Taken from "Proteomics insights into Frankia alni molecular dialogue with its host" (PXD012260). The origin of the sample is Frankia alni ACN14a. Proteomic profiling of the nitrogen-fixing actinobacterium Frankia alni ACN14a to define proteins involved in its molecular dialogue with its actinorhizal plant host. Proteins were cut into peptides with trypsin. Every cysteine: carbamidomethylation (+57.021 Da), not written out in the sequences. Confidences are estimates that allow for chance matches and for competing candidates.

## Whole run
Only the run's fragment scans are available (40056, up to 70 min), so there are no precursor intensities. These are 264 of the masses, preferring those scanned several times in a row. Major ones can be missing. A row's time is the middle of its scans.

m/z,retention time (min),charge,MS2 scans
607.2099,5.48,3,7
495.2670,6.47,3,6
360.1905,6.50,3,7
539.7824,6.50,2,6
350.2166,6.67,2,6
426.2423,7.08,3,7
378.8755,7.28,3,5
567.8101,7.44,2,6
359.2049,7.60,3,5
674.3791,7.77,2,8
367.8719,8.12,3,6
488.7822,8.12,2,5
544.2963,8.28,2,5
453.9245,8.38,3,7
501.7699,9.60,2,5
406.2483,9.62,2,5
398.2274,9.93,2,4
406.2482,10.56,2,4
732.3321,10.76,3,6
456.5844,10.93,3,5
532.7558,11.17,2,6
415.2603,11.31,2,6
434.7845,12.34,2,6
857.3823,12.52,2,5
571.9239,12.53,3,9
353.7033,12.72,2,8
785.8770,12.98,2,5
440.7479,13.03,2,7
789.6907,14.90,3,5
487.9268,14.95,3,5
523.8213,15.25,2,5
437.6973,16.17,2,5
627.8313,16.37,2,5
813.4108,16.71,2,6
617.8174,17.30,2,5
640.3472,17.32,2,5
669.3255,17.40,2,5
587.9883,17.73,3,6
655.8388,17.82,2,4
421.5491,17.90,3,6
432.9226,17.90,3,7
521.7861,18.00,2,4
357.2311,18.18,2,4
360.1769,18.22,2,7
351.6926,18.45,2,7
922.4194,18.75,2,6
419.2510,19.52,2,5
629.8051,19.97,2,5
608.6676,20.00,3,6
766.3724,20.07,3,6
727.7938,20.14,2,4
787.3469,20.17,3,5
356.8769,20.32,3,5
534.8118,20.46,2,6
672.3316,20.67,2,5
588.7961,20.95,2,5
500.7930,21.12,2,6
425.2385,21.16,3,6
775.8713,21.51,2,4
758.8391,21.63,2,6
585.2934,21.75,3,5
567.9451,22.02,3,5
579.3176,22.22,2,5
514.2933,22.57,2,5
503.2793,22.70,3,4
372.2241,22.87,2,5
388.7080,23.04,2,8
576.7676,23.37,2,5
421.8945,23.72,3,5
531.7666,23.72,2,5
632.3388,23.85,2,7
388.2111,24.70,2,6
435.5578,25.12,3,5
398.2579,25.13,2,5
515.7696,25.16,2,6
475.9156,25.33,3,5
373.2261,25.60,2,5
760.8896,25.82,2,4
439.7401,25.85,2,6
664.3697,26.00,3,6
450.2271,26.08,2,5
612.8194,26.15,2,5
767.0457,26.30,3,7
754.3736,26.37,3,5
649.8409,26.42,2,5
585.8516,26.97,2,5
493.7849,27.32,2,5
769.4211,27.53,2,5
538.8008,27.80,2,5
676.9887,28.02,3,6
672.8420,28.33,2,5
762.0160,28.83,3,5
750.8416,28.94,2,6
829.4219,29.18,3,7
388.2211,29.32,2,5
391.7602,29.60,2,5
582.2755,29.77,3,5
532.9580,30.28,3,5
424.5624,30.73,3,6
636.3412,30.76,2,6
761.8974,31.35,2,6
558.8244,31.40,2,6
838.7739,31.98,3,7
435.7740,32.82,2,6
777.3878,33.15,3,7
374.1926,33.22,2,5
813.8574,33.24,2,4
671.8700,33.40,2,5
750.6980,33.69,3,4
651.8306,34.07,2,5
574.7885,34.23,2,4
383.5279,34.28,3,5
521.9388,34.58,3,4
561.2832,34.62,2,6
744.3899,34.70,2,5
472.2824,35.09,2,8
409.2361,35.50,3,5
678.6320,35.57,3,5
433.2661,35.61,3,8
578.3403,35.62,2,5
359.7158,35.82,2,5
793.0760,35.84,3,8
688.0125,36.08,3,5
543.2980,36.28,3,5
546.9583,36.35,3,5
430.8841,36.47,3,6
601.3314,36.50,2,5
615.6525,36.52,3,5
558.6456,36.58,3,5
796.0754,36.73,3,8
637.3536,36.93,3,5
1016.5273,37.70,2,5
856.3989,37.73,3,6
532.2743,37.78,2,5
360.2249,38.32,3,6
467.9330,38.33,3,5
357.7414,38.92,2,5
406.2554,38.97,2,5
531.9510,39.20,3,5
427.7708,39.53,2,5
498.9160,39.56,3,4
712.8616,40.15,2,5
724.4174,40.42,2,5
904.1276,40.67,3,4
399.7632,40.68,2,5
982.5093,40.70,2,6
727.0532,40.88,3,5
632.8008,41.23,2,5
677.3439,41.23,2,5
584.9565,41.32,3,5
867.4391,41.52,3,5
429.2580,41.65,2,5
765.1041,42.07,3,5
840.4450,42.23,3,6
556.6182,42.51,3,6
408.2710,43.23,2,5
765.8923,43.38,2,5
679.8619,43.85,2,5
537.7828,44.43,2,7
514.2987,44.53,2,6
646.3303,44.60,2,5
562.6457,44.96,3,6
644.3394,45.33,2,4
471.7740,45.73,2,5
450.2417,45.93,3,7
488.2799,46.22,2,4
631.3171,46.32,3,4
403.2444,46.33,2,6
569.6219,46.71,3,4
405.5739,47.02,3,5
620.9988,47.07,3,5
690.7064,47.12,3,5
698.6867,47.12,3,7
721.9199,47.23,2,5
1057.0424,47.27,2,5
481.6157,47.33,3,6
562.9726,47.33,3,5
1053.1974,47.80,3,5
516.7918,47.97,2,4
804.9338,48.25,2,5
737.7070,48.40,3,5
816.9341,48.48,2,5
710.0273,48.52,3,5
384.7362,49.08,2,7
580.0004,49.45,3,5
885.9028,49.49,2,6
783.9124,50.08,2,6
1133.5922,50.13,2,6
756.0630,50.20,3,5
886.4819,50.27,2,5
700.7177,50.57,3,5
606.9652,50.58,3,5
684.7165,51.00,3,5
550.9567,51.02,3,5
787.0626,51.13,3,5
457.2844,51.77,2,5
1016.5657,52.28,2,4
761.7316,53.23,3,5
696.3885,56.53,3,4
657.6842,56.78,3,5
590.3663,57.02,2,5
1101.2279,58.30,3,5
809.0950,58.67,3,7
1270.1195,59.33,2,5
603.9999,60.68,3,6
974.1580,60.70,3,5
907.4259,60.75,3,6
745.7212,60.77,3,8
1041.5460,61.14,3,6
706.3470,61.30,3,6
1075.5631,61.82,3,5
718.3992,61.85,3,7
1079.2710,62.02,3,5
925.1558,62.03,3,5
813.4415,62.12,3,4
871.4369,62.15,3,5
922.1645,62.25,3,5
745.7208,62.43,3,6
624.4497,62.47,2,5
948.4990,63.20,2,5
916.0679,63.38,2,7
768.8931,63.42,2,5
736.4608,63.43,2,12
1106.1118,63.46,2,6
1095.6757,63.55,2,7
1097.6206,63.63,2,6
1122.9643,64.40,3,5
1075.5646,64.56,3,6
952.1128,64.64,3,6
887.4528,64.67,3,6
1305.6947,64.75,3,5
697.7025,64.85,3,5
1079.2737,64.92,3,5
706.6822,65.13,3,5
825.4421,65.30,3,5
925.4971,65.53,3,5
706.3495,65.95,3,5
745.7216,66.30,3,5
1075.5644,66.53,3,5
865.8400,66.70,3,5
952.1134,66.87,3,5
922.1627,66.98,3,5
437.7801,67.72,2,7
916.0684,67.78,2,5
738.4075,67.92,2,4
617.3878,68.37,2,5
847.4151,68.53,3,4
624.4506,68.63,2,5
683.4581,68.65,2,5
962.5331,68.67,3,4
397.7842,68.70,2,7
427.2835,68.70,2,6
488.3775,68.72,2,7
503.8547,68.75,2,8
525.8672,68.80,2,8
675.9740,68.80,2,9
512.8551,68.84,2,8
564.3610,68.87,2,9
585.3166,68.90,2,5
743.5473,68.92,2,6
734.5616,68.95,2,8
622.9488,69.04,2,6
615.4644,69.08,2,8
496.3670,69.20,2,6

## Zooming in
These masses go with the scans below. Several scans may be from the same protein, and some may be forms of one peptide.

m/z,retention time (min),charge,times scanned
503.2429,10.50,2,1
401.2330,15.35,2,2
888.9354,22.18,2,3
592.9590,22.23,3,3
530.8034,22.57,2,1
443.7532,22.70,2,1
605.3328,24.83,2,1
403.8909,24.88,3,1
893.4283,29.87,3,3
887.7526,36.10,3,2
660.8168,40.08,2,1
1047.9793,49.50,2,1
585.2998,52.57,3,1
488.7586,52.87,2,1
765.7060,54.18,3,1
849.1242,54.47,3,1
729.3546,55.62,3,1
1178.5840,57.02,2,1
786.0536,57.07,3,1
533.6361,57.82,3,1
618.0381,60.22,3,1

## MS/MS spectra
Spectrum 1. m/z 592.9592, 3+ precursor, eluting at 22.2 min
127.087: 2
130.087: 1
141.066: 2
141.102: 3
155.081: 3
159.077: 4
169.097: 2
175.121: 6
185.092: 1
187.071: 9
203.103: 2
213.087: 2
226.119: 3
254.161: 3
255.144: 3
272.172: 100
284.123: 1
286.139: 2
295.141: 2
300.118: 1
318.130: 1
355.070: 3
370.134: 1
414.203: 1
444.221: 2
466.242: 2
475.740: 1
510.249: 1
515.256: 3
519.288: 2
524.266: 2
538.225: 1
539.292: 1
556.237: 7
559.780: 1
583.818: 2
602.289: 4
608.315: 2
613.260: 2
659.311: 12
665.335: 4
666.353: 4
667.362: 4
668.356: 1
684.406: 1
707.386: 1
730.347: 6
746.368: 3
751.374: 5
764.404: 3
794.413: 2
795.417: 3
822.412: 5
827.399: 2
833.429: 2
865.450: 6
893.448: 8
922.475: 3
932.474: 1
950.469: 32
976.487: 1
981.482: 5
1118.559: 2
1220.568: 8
Best candidate: GEVPRPDAAGPAGSAGDPR (99%)
Protein: Coenzyme Q-binding protein COQ10 START domain-containing protein (FRAAL6787, Q0RAY0)
Annotation: 175.121 -> y1; 272.172 -> y2; 444.221 -> y4; 515.256 -> y5; 602.289 -> y6; 659.311 -> y7; 730.347 -> y8; 827.399 -> y9; 414.203 -> y9 2+; 746.368 -> y16 2+; 187.071 -> b2; 286.139 -> b3; 539.292 -> b5; 751.374 -> b7; 822.412 -> b8; 893.448 -> b9; 950.469 -> b10; 475.740 -> b10 2+; 524.266 -> b11 2+; 1118.559 -> b12; 559.780 -> b12 2+; 254.161 -> y2-H2O; 255.144 -> y2-NH3; 1220.568 -> y14-H2O; 159.077 -> a2; 794.413 -> a8; 865.450 -> a9; 922.475 -> a10; 127.087 -> int GP-CO; 141.102 -> int PA-CO; 155.081 -> int GP; 169.097 -> int PA; 185.092 -> int PD-CO; 213.087 -> int PD; 226.119 -> int AGP; 284.123 -> int PDA; 466.242 -> int PRPD; 608.315 -> int PRPDAA

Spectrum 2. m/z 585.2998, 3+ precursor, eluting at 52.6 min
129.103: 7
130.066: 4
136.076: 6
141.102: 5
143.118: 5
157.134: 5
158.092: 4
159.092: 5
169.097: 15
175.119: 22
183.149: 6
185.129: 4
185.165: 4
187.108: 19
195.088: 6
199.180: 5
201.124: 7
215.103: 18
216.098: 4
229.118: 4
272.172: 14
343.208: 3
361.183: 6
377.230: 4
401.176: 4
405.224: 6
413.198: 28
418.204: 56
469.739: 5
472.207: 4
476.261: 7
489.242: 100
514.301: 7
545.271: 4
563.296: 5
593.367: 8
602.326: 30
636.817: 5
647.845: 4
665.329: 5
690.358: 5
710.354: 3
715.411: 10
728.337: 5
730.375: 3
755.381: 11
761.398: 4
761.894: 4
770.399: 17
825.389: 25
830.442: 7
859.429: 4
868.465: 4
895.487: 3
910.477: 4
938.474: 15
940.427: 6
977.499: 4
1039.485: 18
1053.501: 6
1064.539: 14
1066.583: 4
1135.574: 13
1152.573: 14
Best candidate: VDPLGHASFDLLAGGER (99%)
Protein: UDP-N-acetylmuramoyl-tripeptide--D-alanyl-D-alanine ligase (murF, Q0RNP5)
Annotation: 175.119 -> y1; 361.183 -> y3; 418.204 -> y4; 489.242 -> y5; 602.326 -> y6; 715.411 -> y7; 830.442 -> y8; 977.499 -> y9; 1064.539 -> y10; 1135.574 -> y11; 636.817 -> y12 2+; 665.329 -> y13 2+; 770.399 -> y15 2+; 215.103 -> b2; 690.358 -> b7; 1039.485 -> b10; 1152.573 -> b11; 158.092 -> y1-NH3; 401.176 -> y4-NH3; 761.398 -> y15-H2O 2+; 761.894 -> y15-NH3 2+; 187.108 -> a2; 157.134 -> int LA-CO; 185.129 -> int LA; 195.088 -> int GH; 201.124 -> int DL-CO; 229.118 -> int DL; 405.224 -> int PLGH; 476.261 -> int PLGHA; 563.296 -> int PLGHAS

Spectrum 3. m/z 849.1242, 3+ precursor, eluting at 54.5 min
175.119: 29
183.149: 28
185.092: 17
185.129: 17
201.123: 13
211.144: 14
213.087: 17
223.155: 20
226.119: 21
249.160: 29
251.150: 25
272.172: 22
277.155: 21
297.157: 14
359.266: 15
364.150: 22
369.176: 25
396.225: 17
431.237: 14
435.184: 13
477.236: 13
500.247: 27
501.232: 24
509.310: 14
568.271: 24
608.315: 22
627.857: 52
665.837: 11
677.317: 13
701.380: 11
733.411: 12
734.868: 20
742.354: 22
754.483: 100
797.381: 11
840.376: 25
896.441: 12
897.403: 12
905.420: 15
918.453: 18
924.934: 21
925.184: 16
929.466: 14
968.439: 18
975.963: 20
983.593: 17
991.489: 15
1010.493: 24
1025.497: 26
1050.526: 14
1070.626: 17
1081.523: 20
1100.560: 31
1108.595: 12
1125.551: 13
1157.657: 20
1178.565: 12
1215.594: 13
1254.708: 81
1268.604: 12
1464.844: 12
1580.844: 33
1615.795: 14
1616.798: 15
Best candidate: IYAEYEALGAPLPSSTQPQAVLVK (99%)
Protein: Uncharacterized protein (FRAAL5090, Q0RFL2)
Annotation: 359.266 -> y3; 754.483 -> y7; 983.593 -> y9; 1070.626 -> y10; 1157.657 -> y11; 1254.708 -> y12; 627.857 -> y12 2+; 1464.844 -> y14; 277.155 -> b2; 477.236 -> b4; 840.376 -> b7; 1010.493 -> b9; 1081.523 -> b10; 1178.565 -> b11; 249.160 -> a2; 226.119 -> int GAP; 297.157 -> int PQA; 364.150 -> int YAE; 396.225 -> int PQAV; 501.232 -> int PSSTQ; 509.310 -> int PQAVL

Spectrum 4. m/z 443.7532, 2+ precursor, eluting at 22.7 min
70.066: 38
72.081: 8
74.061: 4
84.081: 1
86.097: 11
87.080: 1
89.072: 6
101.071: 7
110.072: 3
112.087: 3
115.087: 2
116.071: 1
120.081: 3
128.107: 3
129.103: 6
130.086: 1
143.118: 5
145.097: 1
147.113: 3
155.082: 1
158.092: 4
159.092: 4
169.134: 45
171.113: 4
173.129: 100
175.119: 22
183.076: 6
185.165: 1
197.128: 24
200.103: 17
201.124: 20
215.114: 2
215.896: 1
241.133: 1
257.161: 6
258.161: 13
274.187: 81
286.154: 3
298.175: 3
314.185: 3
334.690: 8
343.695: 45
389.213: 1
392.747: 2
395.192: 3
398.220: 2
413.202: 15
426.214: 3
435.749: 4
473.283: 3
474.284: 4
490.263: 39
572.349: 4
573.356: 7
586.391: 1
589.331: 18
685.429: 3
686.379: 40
Best candidate: TVPVTDVR (99%)
Protein: Uncharacterized protein (FRAAL5090, Q0RFL2)
Annotation: 175.119 -> y1; 274.187 -> y2; 389.213 -> y3; 490.263 -> y4; 589.331 -> y5; 686.379 -> y6; 343.695 -> y6 2+; 201.124 -> b2; 298.175 -> b3; 158.092 -> y1-NH3; 257.161 -> y2-NH3; 334.690 -> y6-H2O 2+; 74.061 -> a1; 173.129 -> a2; 169.134 -> int VP-CO; 197.128 -> int VP; 413.202 -> int PVTD; 70.066 -> imm. P; 72.081 -> imm. V; 112.087 -> imm. R-NH3

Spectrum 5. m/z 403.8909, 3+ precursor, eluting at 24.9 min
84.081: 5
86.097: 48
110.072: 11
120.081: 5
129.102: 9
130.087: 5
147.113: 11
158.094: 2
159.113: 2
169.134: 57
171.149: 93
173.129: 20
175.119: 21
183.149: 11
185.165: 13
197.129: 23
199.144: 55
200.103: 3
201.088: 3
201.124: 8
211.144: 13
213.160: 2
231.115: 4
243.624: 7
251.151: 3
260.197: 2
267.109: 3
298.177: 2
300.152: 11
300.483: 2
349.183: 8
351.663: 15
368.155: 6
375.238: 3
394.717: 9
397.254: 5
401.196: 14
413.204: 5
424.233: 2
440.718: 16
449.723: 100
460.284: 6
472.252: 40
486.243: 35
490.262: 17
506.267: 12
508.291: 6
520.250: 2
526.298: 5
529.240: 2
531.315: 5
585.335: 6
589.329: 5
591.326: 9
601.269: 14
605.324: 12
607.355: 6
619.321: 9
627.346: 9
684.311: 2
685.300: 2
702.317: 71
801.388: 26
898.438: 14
Best candidate: VVLPVTDHSSR (99%)
Protein: Uncharacterized protein (FRAAL5090, Q0RFL2)
Annotation: 175.119 -> y1; 349.183 -> y3; 486.243 -> y4; 243.624 -> y4 2+; 601.269 -> y5; 702.317 -> y6; 351.663 -> y6 2+; 801.388 -> y7; 401.196 -> y7 2+; 898.438 -> y8; 449.723 -> y8 2+; 300.152 -> y8 3+; 506.267 -> y9 2+; 199.144 -> b2; 158.094 -> y1-NH3; 684.311 -> y6-H2O; 440.718 -> y8-H2O 2+; 171.149 -> a2; 169.134 -> int PV-CO; 173.129 -> int VT-CO; 183.149 -> int LP-CO; 185.165 -> int VL-CO; 197.129 -> int PV; 201.124 -> int VT; 211.144 -> int LP; 213.160 -> int VL; 298.177 -> int PVT; 413.204 -> int PVTD; 86.097 -> imm. L/I; 110.072 -> imm. H
Further peaks fit a co-eluting peptide: RISDLTEHLK (3+, m/z 404.56): 147.113 -> y1; 260.197 -> y2; 397.254 -> y3; 472.252 -> b4; 526.298 -> y4; 585.335 -> b5; 627.346 -> y5

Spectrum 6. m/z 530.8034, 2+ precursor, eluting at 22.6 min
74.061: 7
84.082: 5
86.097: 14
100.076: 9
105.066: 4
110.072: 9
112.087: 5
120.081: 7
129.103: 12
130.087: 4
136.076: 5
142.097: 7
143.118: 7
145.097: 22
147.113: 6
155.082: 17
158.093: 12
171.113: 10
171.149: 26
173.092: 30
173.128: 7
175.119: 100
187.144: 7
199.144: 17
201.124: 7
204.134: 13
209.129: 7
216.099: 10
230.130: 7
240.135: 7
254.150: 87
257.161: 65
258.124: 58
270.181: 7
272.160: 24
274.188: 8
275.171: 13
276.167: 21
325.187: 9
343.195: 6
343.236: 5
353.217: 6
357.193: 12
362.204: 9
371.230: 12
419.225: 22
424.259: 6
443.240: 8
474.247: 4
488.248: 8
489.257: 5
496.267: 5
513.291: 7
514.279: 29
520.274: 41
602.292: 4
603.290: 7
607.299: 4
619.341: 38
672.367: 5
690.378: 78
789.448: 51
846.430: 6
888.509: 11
Best candidate: ATVVAVTGSAGK (99%)
Protein: UDP-N-acetylmuramoyl-tripeptide--D-alanyl-D-alanine ligase (murF, Q0RNP5)
Annotation: 147.113 -> y1; 204.134 -> y2; 275.171 -> y3; 362.204 -> y4; 419.225 -> y5; 520.274 -> y6; 619.341 -> y7; 690.378 -> y8; 789.448 -> y9; 888.509 -> y10; 173.092 -> b2; 272.160 -> b3; 371.230 -> b4; 129.103 -> y1-H2O; 130.087 -> y1-NH3; 257.161 -> y3-H2O; 672.367 -> y8-H2O; 155.082 -> b2-H2O; 254.150 -> b3-H2O; 353.217 -> b4-H2O; 424.259 -> b5-H2O; 145.097 -> a2; 343.236 -> a4; 143.118 -> int VA-CO; 171.113 -> int VA; 171.149 -> int VV-CO; 173.128 -> int TV-CO; 199.144 -> int VV; 201.124 -> int TV; 216.099 -> int GSA; 270.181 -> int VVA; 74.061 -> imm. T; 84.082 -> imm. K-NH3

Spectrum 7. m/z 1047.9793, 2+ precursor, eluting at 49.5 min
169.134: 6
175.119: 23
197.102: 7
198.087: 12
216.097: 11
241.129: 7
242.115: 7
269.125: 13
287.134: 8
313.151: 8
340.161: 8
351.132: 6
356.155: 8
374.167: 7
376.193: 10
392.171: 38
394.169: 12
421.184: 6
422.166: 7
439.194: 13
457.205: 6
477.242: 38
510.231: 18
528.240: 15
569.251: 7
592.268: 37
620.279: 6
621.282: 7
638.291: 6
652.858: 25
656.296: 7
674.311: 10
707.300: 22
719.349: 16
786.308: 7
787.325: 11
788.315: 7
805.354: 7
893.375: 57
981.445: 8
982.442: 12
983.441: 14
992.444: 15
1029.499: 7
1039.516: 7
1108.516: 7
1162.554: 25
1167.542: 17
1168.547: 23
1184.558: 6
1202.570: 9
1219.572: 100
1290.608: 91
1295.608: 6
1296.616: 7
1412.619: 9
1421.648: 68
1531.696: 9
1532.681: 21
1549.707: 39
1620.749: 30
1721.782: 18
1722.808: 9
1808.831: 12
Best candidate: GGTASTAQMAGLGVWDDTSNR (99%)
Protein: Esterase (FRAAL2468, Q0RMX9)
Annotation: 175.119 -> y1; 376.193 -> y3; 477.242 -> y4; 592.268 -> y5; 707.300 -> y6; 893.375 -> y7; 992.444 -> y8; 1162.554 -> y10; 1219.572 -> y11; 1290.608 -> y12; 1421.648 -> y13; 1549.707 -> y14; 1620.749 -> y15; 1721.782 -> y16; 1808.831 -> y17; 216.097 -> b3; 287.134 -> b4; 374.167 -> b5; 674.311 -> b8; 805.354 -> b9; 1531.696 -> y14-H2O; 1532.681 -> y14-NH3; 982.442 -> y19-NH3 2+; 198.087 -> b3-H2O; 269.125 -> b4-H2O; 356.155 -> b5-H2O; 457.205 -> b6-H2O; 528.240 -> b7-H2O; 656.296 -> b8-H2O

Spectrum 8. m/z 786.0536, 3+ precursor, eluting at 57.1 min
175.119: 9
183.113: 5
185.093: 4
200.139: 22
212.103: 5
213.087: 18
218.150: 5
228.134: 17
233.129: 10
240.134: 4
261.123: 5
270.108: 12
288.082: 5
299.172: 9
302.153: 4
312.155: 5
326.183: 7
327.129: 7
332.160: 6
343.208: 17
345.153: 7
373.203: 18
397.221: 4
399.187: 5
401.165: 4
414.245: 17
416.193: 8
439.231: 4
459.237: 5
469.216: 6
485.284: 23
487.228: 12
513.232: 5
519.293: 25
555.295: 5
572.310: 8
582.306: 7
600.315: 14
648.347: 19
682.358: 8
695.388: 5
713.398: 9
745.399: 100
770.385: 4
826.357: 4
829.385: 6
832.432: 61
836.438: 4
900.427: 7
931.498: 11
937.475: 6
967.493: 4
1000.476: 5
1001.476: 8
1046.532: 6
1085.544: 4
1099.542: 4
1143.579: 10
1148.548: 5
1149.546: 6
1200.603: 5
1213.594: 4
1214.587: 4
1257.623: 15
Best candidate: TGWAALLGDDVGGPDVSPYAAPAR (99%)
Protein: Esterase (FRAAL2468, Q0RMX9)
Annotation: 175.119 -> y1; 343.208 -> y3; 414.245 -> y4; 485.284 -> y5; 648.347 -> y6; 745.399 -> y7; 373.203 -> y7 2+; 832.432 -> y8; 931.498 -> y9; 1046.532 -> y10; 1143.579 -> y11; 1200.603 -> y12; 1257.623 -> y13; 345.153 -> b3; 416.193 -> b4; 487.228 -> b5; 600.315 -> b6; 713.398 -> b7; 1000.476 -> b10; 1099.542 -> b11; 1213.594 -> b13; 326.183 -> y3-NH3; 397.221 -> y4-NH3; 469.216 -> b5-H2O; 582.306 -> b6-H2O; 695.388 -> b7-H2O; 459.237 -> a5; 185.093 -> int SP; 212.103 -> int GGP; 213.087 -> int PD; 233.129 -> int PY-CO; 240.134 -> int AAP; 261.123 -> int PY; 270.108 -> int GPD; 288.082 -> int GDD; 312.155 -> int PDV; 327.129 -> int GGPD; 332.160 -> int PYA; 399.187 -> int PDVS; 401.165 -> int LGDD; 1214.587 -> b13 isotope

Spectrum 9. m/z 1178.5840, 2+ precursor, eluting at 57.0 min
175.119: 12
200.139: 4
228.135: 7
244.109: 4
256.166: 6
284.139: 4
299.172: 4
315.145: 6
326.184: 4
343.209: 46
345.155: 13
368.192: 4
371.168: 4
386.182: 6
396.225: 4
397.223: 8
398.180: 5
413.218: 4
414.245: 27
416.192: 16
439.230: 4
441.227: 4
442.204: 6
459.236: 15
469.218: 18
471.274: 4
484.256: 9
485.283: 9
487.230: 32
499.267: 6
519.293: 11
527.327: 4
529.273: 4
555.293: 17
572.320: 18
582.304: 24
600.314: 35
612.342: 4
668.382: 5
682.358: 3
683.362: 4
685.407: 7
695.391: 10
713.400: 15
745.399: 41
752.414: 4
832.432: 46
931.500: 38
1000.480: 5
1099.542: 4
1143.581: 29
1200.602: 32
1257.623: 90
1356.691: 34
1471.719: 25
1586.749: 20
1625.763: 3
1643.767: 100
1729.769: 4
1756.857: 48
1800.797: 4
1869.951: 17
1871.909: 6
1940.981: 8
Same neutral mass as scan 8, at another charge and at about the same time. The peaks in common include scan 8's y4, y5, y7, y8, y9, y11, y12 and y13.
Best candidate: TGWAALLGDDVGGPDVSPYAAPAR (99%)
Protein: Esterase (FRAAL2468, Q0RMX9)
Annotation: 175.119 -> y1; 343.209 -> y3; 414.245 -> y4; 485.283 -> y5; 745.399 -> y7; 832.432 -> y8; 931.500 -> y9; 1143.581 -> y11; 1200.602 -> y12; 1257.623 -> y13; 1356.691 -> y14; 1471.719 -> y15; 1586.749 -> y16; 1643.767 -> y17; 1756.857 -> y18; 1869.951 -> y19; 1940.981 -> y20; 345.155 -> b3; 416.192 -> b4; 487.230 -> b5; 600.314 -> b6; 713.400 -> b7; 1000.480 -> b10; 1099.542 -> b11; 326.184 -> y3-NH3; 397.223 -> y4-NH3; 1625.763 -> y17-H2O; 398.180 -> b4-H2O; 469.218 -> b5-H2O; 582.304 -> b6-H2O; 695.391 -> b7-H2O; 752.414 -> b8-H2O; 459.236 -> a5; 572.320 -> a6; 685.407 -> a7; 244.109 -> int GW; 256.166 -> int AAL; 315.145 -> int GWA; 386.182 -> int GWAA

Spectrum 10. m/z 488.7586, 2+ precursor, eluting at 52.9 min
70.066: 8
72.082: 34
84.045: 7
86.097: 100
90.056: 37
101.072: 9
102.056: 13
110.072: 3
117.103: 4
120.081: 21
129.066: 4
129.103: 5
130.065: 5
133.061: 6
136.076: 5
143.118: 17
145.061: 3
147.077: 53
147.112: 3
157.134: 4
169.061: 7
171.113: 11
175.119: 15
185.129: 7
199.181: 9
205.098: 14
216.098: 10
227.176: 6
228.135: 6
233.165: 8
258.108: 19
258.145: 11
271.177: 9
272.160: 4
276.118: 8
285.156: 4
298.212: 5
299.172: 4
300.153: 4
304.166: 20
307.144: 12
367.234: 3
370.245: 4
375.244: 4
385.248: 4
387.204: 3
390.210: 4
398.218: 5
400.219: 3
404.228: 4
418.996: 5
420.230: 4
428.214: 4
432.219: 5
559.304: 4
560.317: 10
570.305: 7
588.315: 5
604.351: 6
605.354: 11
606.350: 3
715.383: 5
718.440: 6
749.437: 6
Best candidate: FGVVGAGIEGA (99%)
Protein: UDP-N-acetylmuramoyl-tripeptide--D-alanyl-D-alanine ligase (murF, Q0RNP5)
Annotation: 90.056 -> y1; 147.077 -> y2; 276.118 -> y3; 205.098 -> b2; 304.166 -> b3; 588.315 -> b7; 129.066 -> y2-H2O; 258.108 -> y3-H2O; 428.214 -> y5-H2O; 570.305 -> b7-H2O; 560.317 -> a7; 143.118 -> int GI-CO; 171.113 -> int GI; 228.135 -> int VGA; 285.156 -> int VGAG; 299.172 -> int GAGI; 72.082 -> imm. V; 84.045 -> imm. E-H2O; 86.097 -> imm. L/I; 102.056 -> imm. E; 120.081 -> imm. F

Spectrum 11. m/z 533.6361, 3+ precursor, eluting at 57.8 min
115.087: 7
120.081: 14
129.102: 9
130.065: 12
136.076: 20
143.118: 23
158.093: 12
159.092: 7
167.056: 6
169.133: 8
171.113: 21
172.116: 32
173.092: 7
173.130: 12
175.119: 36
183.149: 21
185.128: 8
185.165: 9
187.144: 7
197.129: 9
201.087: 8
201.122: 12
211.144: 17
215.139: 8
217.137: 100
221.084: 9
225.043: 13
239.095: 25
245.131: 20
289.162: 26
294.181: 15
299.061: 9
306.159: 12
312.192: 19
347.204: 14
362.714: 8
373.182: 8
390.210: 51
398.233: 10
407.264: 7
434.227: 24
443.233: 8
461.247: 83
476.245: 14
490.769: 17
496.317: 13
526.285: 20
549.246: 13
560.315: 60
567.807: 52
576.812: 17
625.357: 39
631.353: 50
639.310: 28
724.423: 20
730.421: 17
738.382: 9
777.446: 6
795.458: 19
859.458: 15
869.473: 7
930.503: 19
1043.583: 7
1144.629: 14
Best candidate: MIPLTLAEVAVATGGR (99%)
Protein: UDP-N-acetylmuramoyl-tripeptide--D-alanyl-D-alanine ligase (murF, Q0RNP5)
Annotation: 175.119 -> y1; 289.162 -> y3; 390.210 -> y4; 461.247 -> y5; 560.315 -> y6; 631.353 -> y7; 730.421 -> y8; 859.458 -> y9; 930.503 -> y10; 1043.583 -> y11; 1144.629 -> y12; 245.131 -> b2; 869.473 -> b8; 158.093 -> y1-NH3; 373.182 -> y4-NH3; 443.233 -> y5-H2O; 217.137 -> a2; 143.118 -> int VA-CO; 171.113 -> int VA; 173.092 -> int AT; 183.149 -> int IP-CO; 185.128 -> int LA; 187.144 -> int LT-CO; 197.129 -> int LT-H2O; 201.087 -> int AE; 211.144 -> int IP; 215.139 -> int LT; 294.181 -> int PLT-H2O; 312.192 -> int PLT; 625.357 -> int PLTLAE

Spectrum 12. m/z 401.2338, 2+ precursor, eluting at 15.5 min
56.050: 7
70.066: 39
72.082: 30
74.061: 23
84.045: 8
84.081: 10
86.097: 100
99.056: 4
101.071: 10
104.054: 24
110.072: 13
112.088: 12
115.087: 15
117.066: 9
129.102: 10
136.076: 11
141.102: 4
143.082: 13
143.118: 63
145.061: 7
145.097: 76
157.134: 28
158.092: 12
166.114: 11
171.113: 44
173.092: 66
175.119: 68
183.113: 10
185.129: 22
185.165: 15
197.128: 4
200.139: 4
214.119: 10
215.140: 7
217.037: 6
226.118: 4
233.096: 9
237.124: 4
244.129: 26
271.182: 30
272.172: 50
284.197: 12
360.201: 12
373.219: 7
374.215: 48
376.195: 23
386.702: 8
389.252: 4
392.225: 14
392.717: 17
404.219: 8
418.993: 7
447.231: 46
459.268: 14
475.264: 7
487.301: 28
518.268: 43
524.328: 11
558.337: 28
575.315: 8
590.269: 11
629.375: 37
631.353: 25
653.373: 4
Best candidate: TAAALGAAR (99%)
Protein: UDP-N-acetylmuramoyl-tripeptide--D-alanyl-D-alanine ligase (murF, Q0RNP5)
Annotation: 175.119 -> y1; 374.215 -> y4; 487.301 -> y5; 558.337 -> y6; 629.375 -> y7; 173.092 -> b2; 244.129 -> b3; 158.092 -> y1-NH3; 226.118 -> b3-H2O; 74.061 -> a1; 145.097 -> a2; 392.225 -> parent-H2O 2+; 392.717 -> parent-NH3 2+; 115.087 -> int AA-CO; 143.082 -> int AA; 143.118 -> int LG-CO; 157.134 -> int AL-CO; 171.113 -> int LG; 185.129 -> int AL; 214.119 -> int AAA; 86.097 -> imm. L/I; 112.088 -> imm. R-NH3

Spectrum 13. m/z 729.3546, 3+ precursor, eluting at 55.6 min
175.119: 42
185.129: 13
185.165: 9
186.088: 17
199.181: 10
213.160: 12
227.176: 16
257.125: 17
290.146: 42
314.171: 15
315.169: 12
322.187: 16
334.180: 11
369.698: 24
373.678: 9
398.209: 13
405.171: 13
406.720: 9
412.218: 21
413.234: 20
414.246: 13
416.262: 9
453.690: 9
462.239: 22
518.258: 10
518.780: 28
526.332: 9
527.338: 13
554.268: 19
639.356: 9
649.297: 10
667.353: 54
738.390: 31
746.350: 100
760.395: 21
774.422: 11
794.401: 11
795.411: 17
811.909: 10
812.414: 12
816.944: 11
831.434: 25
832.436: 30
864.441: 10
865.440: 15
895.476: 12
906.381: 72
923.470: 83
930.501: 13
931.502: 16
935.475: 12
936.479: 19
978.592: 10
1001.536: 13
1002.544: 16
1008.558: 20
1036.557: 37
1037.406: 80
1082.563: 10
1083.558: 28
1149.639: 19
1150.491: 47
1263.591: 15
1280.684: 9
Best candidate: DRGGPALAGQLLMCPMLDDR (99%)
Protein: Esterase (FRAAL2468, Q0RMX9)
Annotation: 175.119 -> y1; 290.146 -> y2; 405.171 -> y3; 518.258 -> y4; 649.297 -> y5; 746.350 -> y6; 373.678 -> y6 2+; 906.381 -> y7; 453.690 -> y7 2+; 1263.591 -> y10; 554.268 -> b6; 667.353 -> b7; 334.180 -> b7 2+; 738.390 -> b8; 369.698 -> b8 2+; 795.411 -> b9; 398.209 -> b9 2+; 923.470 -> b10; 462.239 -> b10 2+; 1036.557 -> b11; 518.780 -> b11 2+; 1149.639 -> b12; 1280.684 -> b13; 639.356 -> a7; 895.476 -> a10; 1008.558 -> a11; 186.088 -> int GQ; 199.181 -> int LL-CO; 227.176 -> int LL; 257.125 -> int AGQ
Further peaks fit a co-eluting peptide: LAAGDVITQVGGVAVATQDQLR (3+, m/z 728.07): 185.129 -> b2; 416.262 -> y3; 760.395 -> y6; 831.434 -> y7; 930.501 -> y8; 1001.536 -> y9

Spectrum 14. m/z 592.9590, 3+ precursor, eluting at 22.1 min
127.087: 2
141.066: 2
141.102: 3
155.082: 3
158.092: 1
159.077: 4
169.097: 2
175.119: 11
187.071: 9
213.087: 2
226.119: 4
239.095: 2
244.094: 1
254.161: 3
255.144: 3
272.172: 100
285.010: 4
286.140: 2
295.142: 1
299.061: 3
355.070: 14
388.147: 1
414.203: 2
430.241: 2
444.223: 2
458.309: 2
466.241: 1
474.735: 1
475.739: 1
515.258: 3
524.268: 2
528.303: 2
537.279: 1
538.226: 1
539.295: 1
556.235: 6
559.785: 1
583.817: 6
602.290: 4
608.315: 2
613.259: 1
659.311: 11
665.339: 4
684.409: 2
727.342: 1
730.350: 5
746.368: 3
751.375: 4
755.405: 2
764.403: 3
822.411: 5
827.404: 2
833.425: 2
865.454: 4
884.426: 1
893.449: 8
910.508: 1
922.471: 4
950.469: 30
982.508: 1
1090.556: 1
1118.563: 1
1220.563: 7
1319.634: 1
The same precursor as scan 1 and at about the same time. The peaks in common include that scan's y4, y5, y6, y7, y8, y9, y9 2+ and y16 2+.
Best candidate: GEVPRPDAAGPAGSAGDPR (99%)
Protein: Coenzyme Q-binding protein COQ10 START domain-containing protein (FRAAL6787, Q0RAY0)
Annotation: 175.119 -> y1; 272.172 -> y2; 444.223 -> y4; 515.258 -> y5; 602.290 -> y6; 659.311 -> y7; 730.350 -> y8; 827.404 -> y9; 414.203 -> y9 2+; 884.426 -> y10; 746.368 -> y16 2+; 187.071 -> b2; 286.140 -> b3; 539.295 -> b5; 751.375 -> b7; 822.411 -> b8; 893.449 -> b9; 950.469 -> b10; 475.739 -> b10 2+; 524.268 -> b11 2+; 1118.563 -> b12; 559.785 -> b12 2+; 158.092 -> y1-NH3; 254.161 -> y2-H2O; 255.144 -> y2-NH3; 1220.563 -> y14-H2O; 159.077 -> a2; 865.454 -> a9; 922.471 -> a10; 127.087 -> int GP-CO; 141.102 -> int PA-CO; 155.082 -> int GP; 169.097 -> int PA; 213.087 -> int PD; 226.119 -> int AGP; 244.094 -> int AGD; 466.241 -> int PRPD; 537.279 -> int PRPDA; 608.315 -> int PRPDAA

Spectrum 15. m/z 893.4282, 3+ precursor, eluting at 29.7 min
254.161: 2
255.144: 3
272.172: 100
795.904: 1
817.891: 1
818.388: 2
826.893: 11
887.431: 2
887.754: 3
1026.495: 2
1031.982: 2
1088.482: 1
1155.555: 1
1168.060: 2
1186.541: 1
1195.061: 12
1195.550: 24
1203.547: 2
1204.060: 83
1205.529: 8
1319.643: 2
Best candidate: QSETGGWRGEVPRPDAAGPAGSAGDPR (60%); or something else (40%)
Protein: Coenzyme Q-binding protein COQ10 START domain-containing protein (FRAAL6787, Q0RAY0), if the peptide is right
Annotation: 272.172 -> y2; 1026.495 -> y12; 795.904 -> y17 2+; 1088.482 -> b10; 826.893 -> b15 2+; 1204.060 -> b25 2+; 254.161 -> y2-H2O; 255.144 -> y2-NH3; 817.891 -> b15-H2O 2+; 818.388 -> b15-NH3 2+; 1195.061 -> b25-H2O 2+; 1195.550 -> b25-NH3 2+; 887.431 -> parent-H2O 3+; 887.754 -> parent-NH3 3+

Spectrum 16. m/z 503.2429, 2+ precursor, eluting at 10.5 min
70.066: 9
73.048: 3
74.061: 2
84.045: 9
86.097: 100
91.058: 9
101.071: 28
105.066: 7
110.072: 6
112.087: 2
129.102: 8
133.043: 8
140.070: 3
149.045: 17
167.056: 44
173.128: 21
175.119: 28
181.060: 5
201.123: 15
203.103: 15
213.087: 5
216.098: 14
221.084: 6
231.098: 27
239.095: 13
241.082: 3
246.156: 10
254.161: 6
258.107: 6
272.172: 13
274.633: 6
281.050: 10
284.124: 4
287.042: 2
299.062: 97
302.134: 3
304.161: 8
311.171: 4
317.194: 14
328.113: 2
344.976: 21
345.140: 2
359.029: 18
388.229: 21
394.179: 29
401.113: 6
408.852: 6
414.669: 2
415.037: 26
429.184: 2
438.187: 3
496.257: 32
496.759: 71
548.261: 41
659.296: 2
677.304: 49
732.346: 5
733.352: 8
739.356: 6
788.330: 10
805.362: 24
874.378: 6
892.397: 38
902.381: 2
Best candidate: ISQECAAAR (99%)
Protein: Esterase (FRAAL2468, Q0RMX9)
Annotation: 175.119 -> y1; 246.156 -> y2; 317.194 -> y3; 388.229 -> y4; 548.261 -> y5; 274.633 -> y5 2+; 677.304 -> y6; 805.362 -> y7; 892.397 -> y8; 201.123 -> b2; 659.296 -> y6-H2O; 788.330 -> y7-NH3; 394.179 -> y7-H2O 2+; 874.378 -> y8-H2O; 438.187 -> y8-NH3 2+; 311.171 -> b3-H2O; 173.128 -> a2; 216.098 -> int SQ; 258.107 -> int QE; 345.140 -> int SQE; 84.045 -> imm. E-H2O; 86.097 -> imm. L/I; 101.071 -> imm. Q; 112.087 -> imm. R-NH3; 133.043 -> imm. C(cam)

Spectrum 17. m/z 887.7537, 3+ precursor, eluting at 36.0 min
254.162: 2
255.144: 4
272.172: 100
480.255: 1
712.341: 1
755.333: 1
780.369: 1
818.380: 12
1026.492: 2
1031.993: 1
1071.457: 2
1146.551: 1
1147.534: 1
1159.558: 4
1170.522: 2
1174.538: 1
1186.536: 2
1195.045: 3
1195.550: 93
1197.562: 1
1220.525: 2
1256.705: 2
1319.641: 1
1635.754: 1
Against scan 1, this peptide measures about 884.38 Da heavier. Shared peaks include that scan's y2. Shifted by that mass: that scan's b2 to 1071.457 (b10 here), b3 to 1170.522 (b11 here), b7 to 1635.754 (b15 here).
Best candidate: (-17.03)-QSETGGWRGEVPRPDAAGPAGSAGDPR (60%); or something else (40%)
Protein: Coenzyme Q-binding protein COQ10 START domain-containing protein (FRAAL6787, Q0RAY0), if the peptide is right
Annotation: 272.172 -> y2; 1026.492 -> y12; 1071.457 -> b10; 1170.522 -> b11; 712.341 -> b13 2+; 1635.754 -> b15; 818.380 -> b15 2+; 1195.550 -> b25 2+; 254.162 -> y2-H2O; 255.144 -> y2-NH3; 1186.536 -> b25-H2O 2+

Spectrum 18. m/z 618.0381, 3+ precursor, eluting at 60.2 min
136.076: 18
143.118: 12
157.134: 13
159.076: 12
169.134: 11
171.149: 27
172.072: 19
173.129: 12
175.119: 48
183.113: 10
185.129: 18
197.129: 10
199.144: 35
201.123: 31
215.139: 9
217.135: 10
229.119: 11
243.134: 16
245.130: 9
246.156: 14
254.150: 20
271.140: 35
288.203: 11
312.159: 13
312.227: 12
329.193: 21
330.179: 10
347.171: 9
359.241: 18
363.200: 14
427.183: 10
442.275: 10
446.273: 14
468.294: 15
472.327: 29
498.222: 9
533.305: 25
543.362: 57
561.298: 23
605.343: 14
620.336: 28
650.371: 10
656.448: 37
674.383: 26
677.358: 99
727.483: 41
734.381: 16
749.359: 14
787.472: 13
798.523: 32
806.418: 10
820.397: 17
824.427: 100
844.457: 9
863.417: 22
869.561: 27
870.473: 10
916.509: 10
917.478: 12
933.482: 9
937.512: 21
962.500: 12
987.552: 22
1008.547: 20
Best candidate: VVLAGTSAGGGLAAAIALLAR (99%)
Protein: Esterase (FRAAL2468, Q0RMX9)
Annotation: 175.119 -> y1; 246.156 -> y2; 359.241 -> y3; 472.327 -> y4; 543.362 -> y5; 656.448 -> y6; 727.483 -> y7; 798.523 -> y8; 869.561 -> y9; 199.144 -> b2; 312.227 -> b3; 870.473 -> b11; 171.149 -> a2; 172.072 -> int GGG
Further peaks fit a co-eluting peptide: EVFDAESLVEEYLGPR (3+, m/z 618.30): 229.119 -> b2; 329.193 -> y3; 442.275 -> y4; 605.343 -> y5; 734.381 -> y6; 962.500 -> y8

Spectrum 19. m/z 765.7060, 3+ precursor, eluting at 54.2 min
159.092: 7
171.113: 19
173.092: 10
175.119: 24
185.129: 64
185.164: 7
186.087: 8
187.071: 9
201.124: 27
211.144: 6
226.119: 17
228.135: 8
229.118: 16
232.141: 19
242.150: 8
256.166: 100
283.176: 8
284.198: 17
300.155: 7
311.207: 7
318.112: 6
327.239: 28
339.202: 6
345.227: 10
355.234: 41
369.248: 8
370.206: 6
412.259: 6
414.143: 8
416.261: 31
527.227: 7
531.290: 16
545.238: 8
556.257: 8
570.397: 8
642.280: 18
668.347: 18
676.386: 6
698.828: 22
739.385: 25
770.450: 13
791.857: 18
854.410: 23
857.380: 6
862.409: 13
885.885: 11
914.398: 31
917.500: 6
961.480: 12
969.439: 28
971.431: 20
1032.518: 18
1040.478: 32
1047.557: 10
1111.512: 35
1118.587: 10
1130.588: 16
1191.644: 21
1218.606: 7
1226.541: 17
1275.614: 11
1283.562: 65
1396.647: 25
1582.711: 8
Best candidate: AIAVLGGMGELGDAADDAHDALGR (99%)
Protein: UDP-N-acetylmuramoyl-tripeptide--D-alanyl-D-alanine ligase (murF, Q0RNP5)
Annotation: 175.119 -> y1; 232.141 -> y2; 345.227 -> y3; 416.261 -> y4; 531.290 -> y5; 668.347 -> y6; 739.385 -> y7; 854.410 -> y8; 969.439 -> y9; 1040.478 -> y10; 1111.512 -> y11; 556.257 -> y11 2+; 1226.541 -> y12; 1283.562 -> y13; 642.280 -> y13 2+; 1396.647 -> y14; 698.828 -> y14 2+; 1582.711 -> y16; 791.857 -> y16 2+; 857.380 -> y17 2+; 885.885 -> y18 2+; 914.398 -> y19 2+; 185.129 -> b2; 256.166 -> b3; 355.234 -> b4; 327.239 -> a4; 171.113 -> int AV; 187.071 -> int GE; 228.135 -> int LGG; 242.150 -> int ALG; 284.198 -> int IAV; 300.155 -> int GEL; 318.112 -> int MGE

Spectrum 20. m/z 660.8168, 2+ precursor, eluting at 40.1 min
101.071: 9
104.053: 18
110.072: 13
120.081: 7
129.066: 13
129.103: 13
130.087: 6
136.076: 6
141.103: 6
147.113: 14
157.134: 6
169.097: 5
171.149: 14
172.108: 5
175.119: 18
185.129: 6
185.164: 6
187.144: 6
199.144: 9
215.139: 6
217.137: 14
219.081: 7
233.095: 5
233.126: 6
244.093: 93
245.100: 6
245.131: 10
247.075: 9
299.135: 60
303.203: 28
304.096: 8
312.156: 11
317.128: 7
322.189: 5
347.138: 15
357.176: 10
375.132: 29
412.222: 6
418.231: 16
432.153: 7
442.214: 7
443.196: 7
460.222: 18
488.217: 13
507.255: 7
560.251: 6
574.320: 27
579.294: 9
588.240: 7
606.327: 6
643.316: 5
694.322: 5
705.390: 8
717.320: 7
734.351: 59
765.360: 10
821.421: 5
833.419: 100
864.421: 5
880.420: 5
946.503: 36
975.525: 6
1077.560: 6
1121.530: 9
Best candidate: AGDMIVCGVDGVK (99%)
Protein: Uncharacterized protein (FRAAL5090, Q0RFL2)
Annotation: 147.113 -> y1; 303.203 -> y3; 418.231 -> y4; 574.320 -> y6; 734.351 -> y7; 833.419 -> y8; 946.503 -> y9; 129.066 -> b2; 244.093 -> b3; 375.132 -> b4; 488.217 -> b5; 129.103 -> y1-H2O; 130.087 -> y1-NH3; 717.320 -> y7-NH3; 101.071 -> a2; 347.138 -> a4; 460.222 -> a5; 217.137 -> int MI-CO; 219.081 -> int DM-CO; 245.131 -> int MI; 247.075 -> int DM; 304.096 -> int GDM; 317.128 -> int VCG; 432.153 -> int CGVD; 104.053 -> imm. M

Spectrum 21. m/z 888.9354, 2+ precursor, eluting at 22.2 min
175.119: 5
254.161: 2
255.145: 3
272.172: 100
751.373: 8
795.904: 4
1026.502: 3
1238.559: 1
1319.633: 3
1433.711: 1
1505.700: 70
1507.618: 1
Same neutral mass as scan 1, in a different charge state and at about the same time. The peaks in common include that scan's b7, y1 and y2.
Best candidate: GEVPRPDAAGPAGSAGDPR (90%)
Protein: Coenzyme Q-binding protein COQ10 START domain-containing protein (FRAAL6787, Q0RAY0)
Annotation: 175.119 -> y1; 272.172 -> y2; 1026.502 -> y12; 795.904 -> y17 2+; 751.373 -> b7; 1505.700 -> b17; 254.161 -> y2-H2O; 255.145 -> y2-NH3

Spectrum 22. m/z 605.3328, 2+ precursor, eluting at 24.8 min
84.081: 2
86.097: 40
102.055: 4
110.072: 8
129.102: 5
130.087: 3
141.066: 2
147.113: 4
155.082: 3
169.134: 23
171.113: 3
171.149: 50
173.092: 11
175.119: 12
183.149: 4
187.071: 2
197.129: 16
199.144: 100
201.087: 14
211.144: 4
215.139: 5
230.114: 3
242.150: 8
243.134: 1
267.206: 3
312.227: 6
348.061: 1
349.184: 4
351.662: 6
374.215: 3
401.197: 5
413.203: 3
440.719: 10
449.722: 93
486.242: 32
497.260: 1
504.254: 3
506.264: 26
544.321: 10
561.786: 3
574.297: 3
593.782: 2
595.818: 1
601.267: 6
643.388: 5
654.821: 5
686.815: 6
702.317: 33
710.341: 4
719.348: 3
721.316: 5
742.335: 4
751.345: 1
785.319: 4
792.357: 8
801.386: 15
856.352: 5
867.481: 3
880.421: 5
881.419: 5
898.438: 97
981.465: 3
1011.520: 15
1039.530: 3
The same neutral mass as scan 5, in a different charge state and at about the same time. Recurring here: that scan's y5, y6, y6 2+, y7, y7 2+, y8, y8 2+ and y9 2+.
Best candidate: VVLPVTDHSSR (99%)
Protein: Uncharacterized protein (FRAAL5090, Q0RFL2)
Annotation: 175.119 -> y1; 349.184 -> y3; 486.242 -> y4; 601.267 -> y5; 702.317 -> y6; 351.662 -> y6 2+; 801.386 -> y7; 401.197 -> y7 2+; 898.438 -> y8; 449.722 -> y8 2+; 1011.520 -> y9; 506.264 -> y9 2+; 199.144 -> b2; 312.227 -> b3; 880.421 -> y8-H2O; 881.419 -> y8-NH3; 440.719 -> y8-H2O 2+; 497.260 -> y9-H2O 2+; 171.149 -> a2; 169.134 -> int PV-CO; 183.149 -> int LP-CO; 197.129 -> int PV; 211.144 -> int LP; 413.203 -> int PVTD; 86.097 -> imm. L/I; 110.072 -> imm. H
Further peaks fit a co-eluting peptide: AEIEGEM(+15.99)GDSHVGLQAR (3+, m/z 605.62): 201.087 -> b2; 374.215 -> y3; 544.321 -> y5; 643.388 -> y6; 867.481 -> y8; 1039.530 -> y10

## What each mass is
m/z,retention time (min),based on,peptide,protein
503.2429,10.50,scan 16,ISQECAAAR,Esterase (Q0RMX9)
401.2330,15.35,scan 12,TAAALGAAR,murF
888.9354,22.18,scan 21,GEVPRPDAAGPAGSAGDPR,Coenzyme Q-binding protein COQ10 START domain-containing protein (Q0RAY0)
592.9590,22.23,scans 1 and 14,GEVPRPDAAGPAGSAGDPR,Coenzyme Q-binding protein COQ10 START domain-containing protein (Q0RAY0)
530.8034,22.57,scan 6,ATVVAVTGSAGK,murF
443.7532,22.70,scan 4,TVPVTDVR,Uncharacterized protein (Q0RFL2)
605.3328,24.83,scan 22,VVLPVTDHSSR,Uncharacterized protein (Q0RFL2)
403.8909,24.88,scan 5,VVLPVTDHSSR,Uncharacterized protein (Q0RFL2)
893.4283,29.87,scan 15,QSETGGWRGEVPRPDAAGPAGSAGDPR (uncertain),"Coenzyme Q-binding protein COQ10 START domain-containing protein (Q0RAY0), if the peptide is right"
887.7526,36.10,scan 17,(-17.03)-QSETGGWRGEVPRPDAAGPAGSAGDPR (uncertain),"Coenzyme Q-binding protein COQ10 START domain-containing protein (Q0RAY0), if the peptide is right"
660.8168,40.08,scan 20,AGDMIVCGVDGVK,Uncharacterized protein (Q0RFL2)
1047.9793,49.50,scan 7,GGTASTAQMAGLGVWDDTSNR,Esterase (Q0RMX9)
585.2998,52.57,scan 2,VDPLGHASFDLLAGGER,murF
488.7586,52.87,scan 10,FGVVGAGIEGA,murF
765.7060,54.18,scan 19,AIAVLGGMGELGDAADDAHDALGR,murF
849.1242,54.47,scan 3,IYAEYEALGAPLPSSTQPQAVLVK,Uncharacterized protein (Q0RFL2)
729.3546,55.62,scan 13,DRGGPALAGQLLMCPMLDDR,Esterase (Q0RMX9)
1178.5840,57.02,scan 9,TGWAALLGDDVGGPDVSPYAAPAR,Esterase (Q0RMX9)
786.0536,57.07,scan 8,TGWAALLGDDVGGPDVSPYAAPAR,Esterase (Q0RMX9)
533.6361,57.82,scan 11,MIPLTLAEVAVATGGR,murF
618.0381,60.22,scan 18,VVLAGTSAGGGLAAAIALLAR,Esterase (Q0RMX9)

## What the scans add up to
- Scans 2, 6, 10, 11, 12 and 19: 6 peptides of UDP-N-acetylmuramoyl-tripeptide--D-alanyl-D-alanine ligase (murF, Q0RNP5). These scans cover residues 1-16, 101-112, 253-269, 302-310, 356-379 and 457-467 of its 467 residues.
- Scans 3, 4, 5, 20 and 22: 4 peptides of Uncharacterized protein (FRAAL5090, Q0RFL2). These scans cover residues 136-191 of its 423 residues.
- Scans 7, 8, 9, 13, 16 and 18: 5 peptides of Esterase (FRAAL2468, Q0RMX9). These scans cover residues 180-265 and 324-332 of its 343 residues.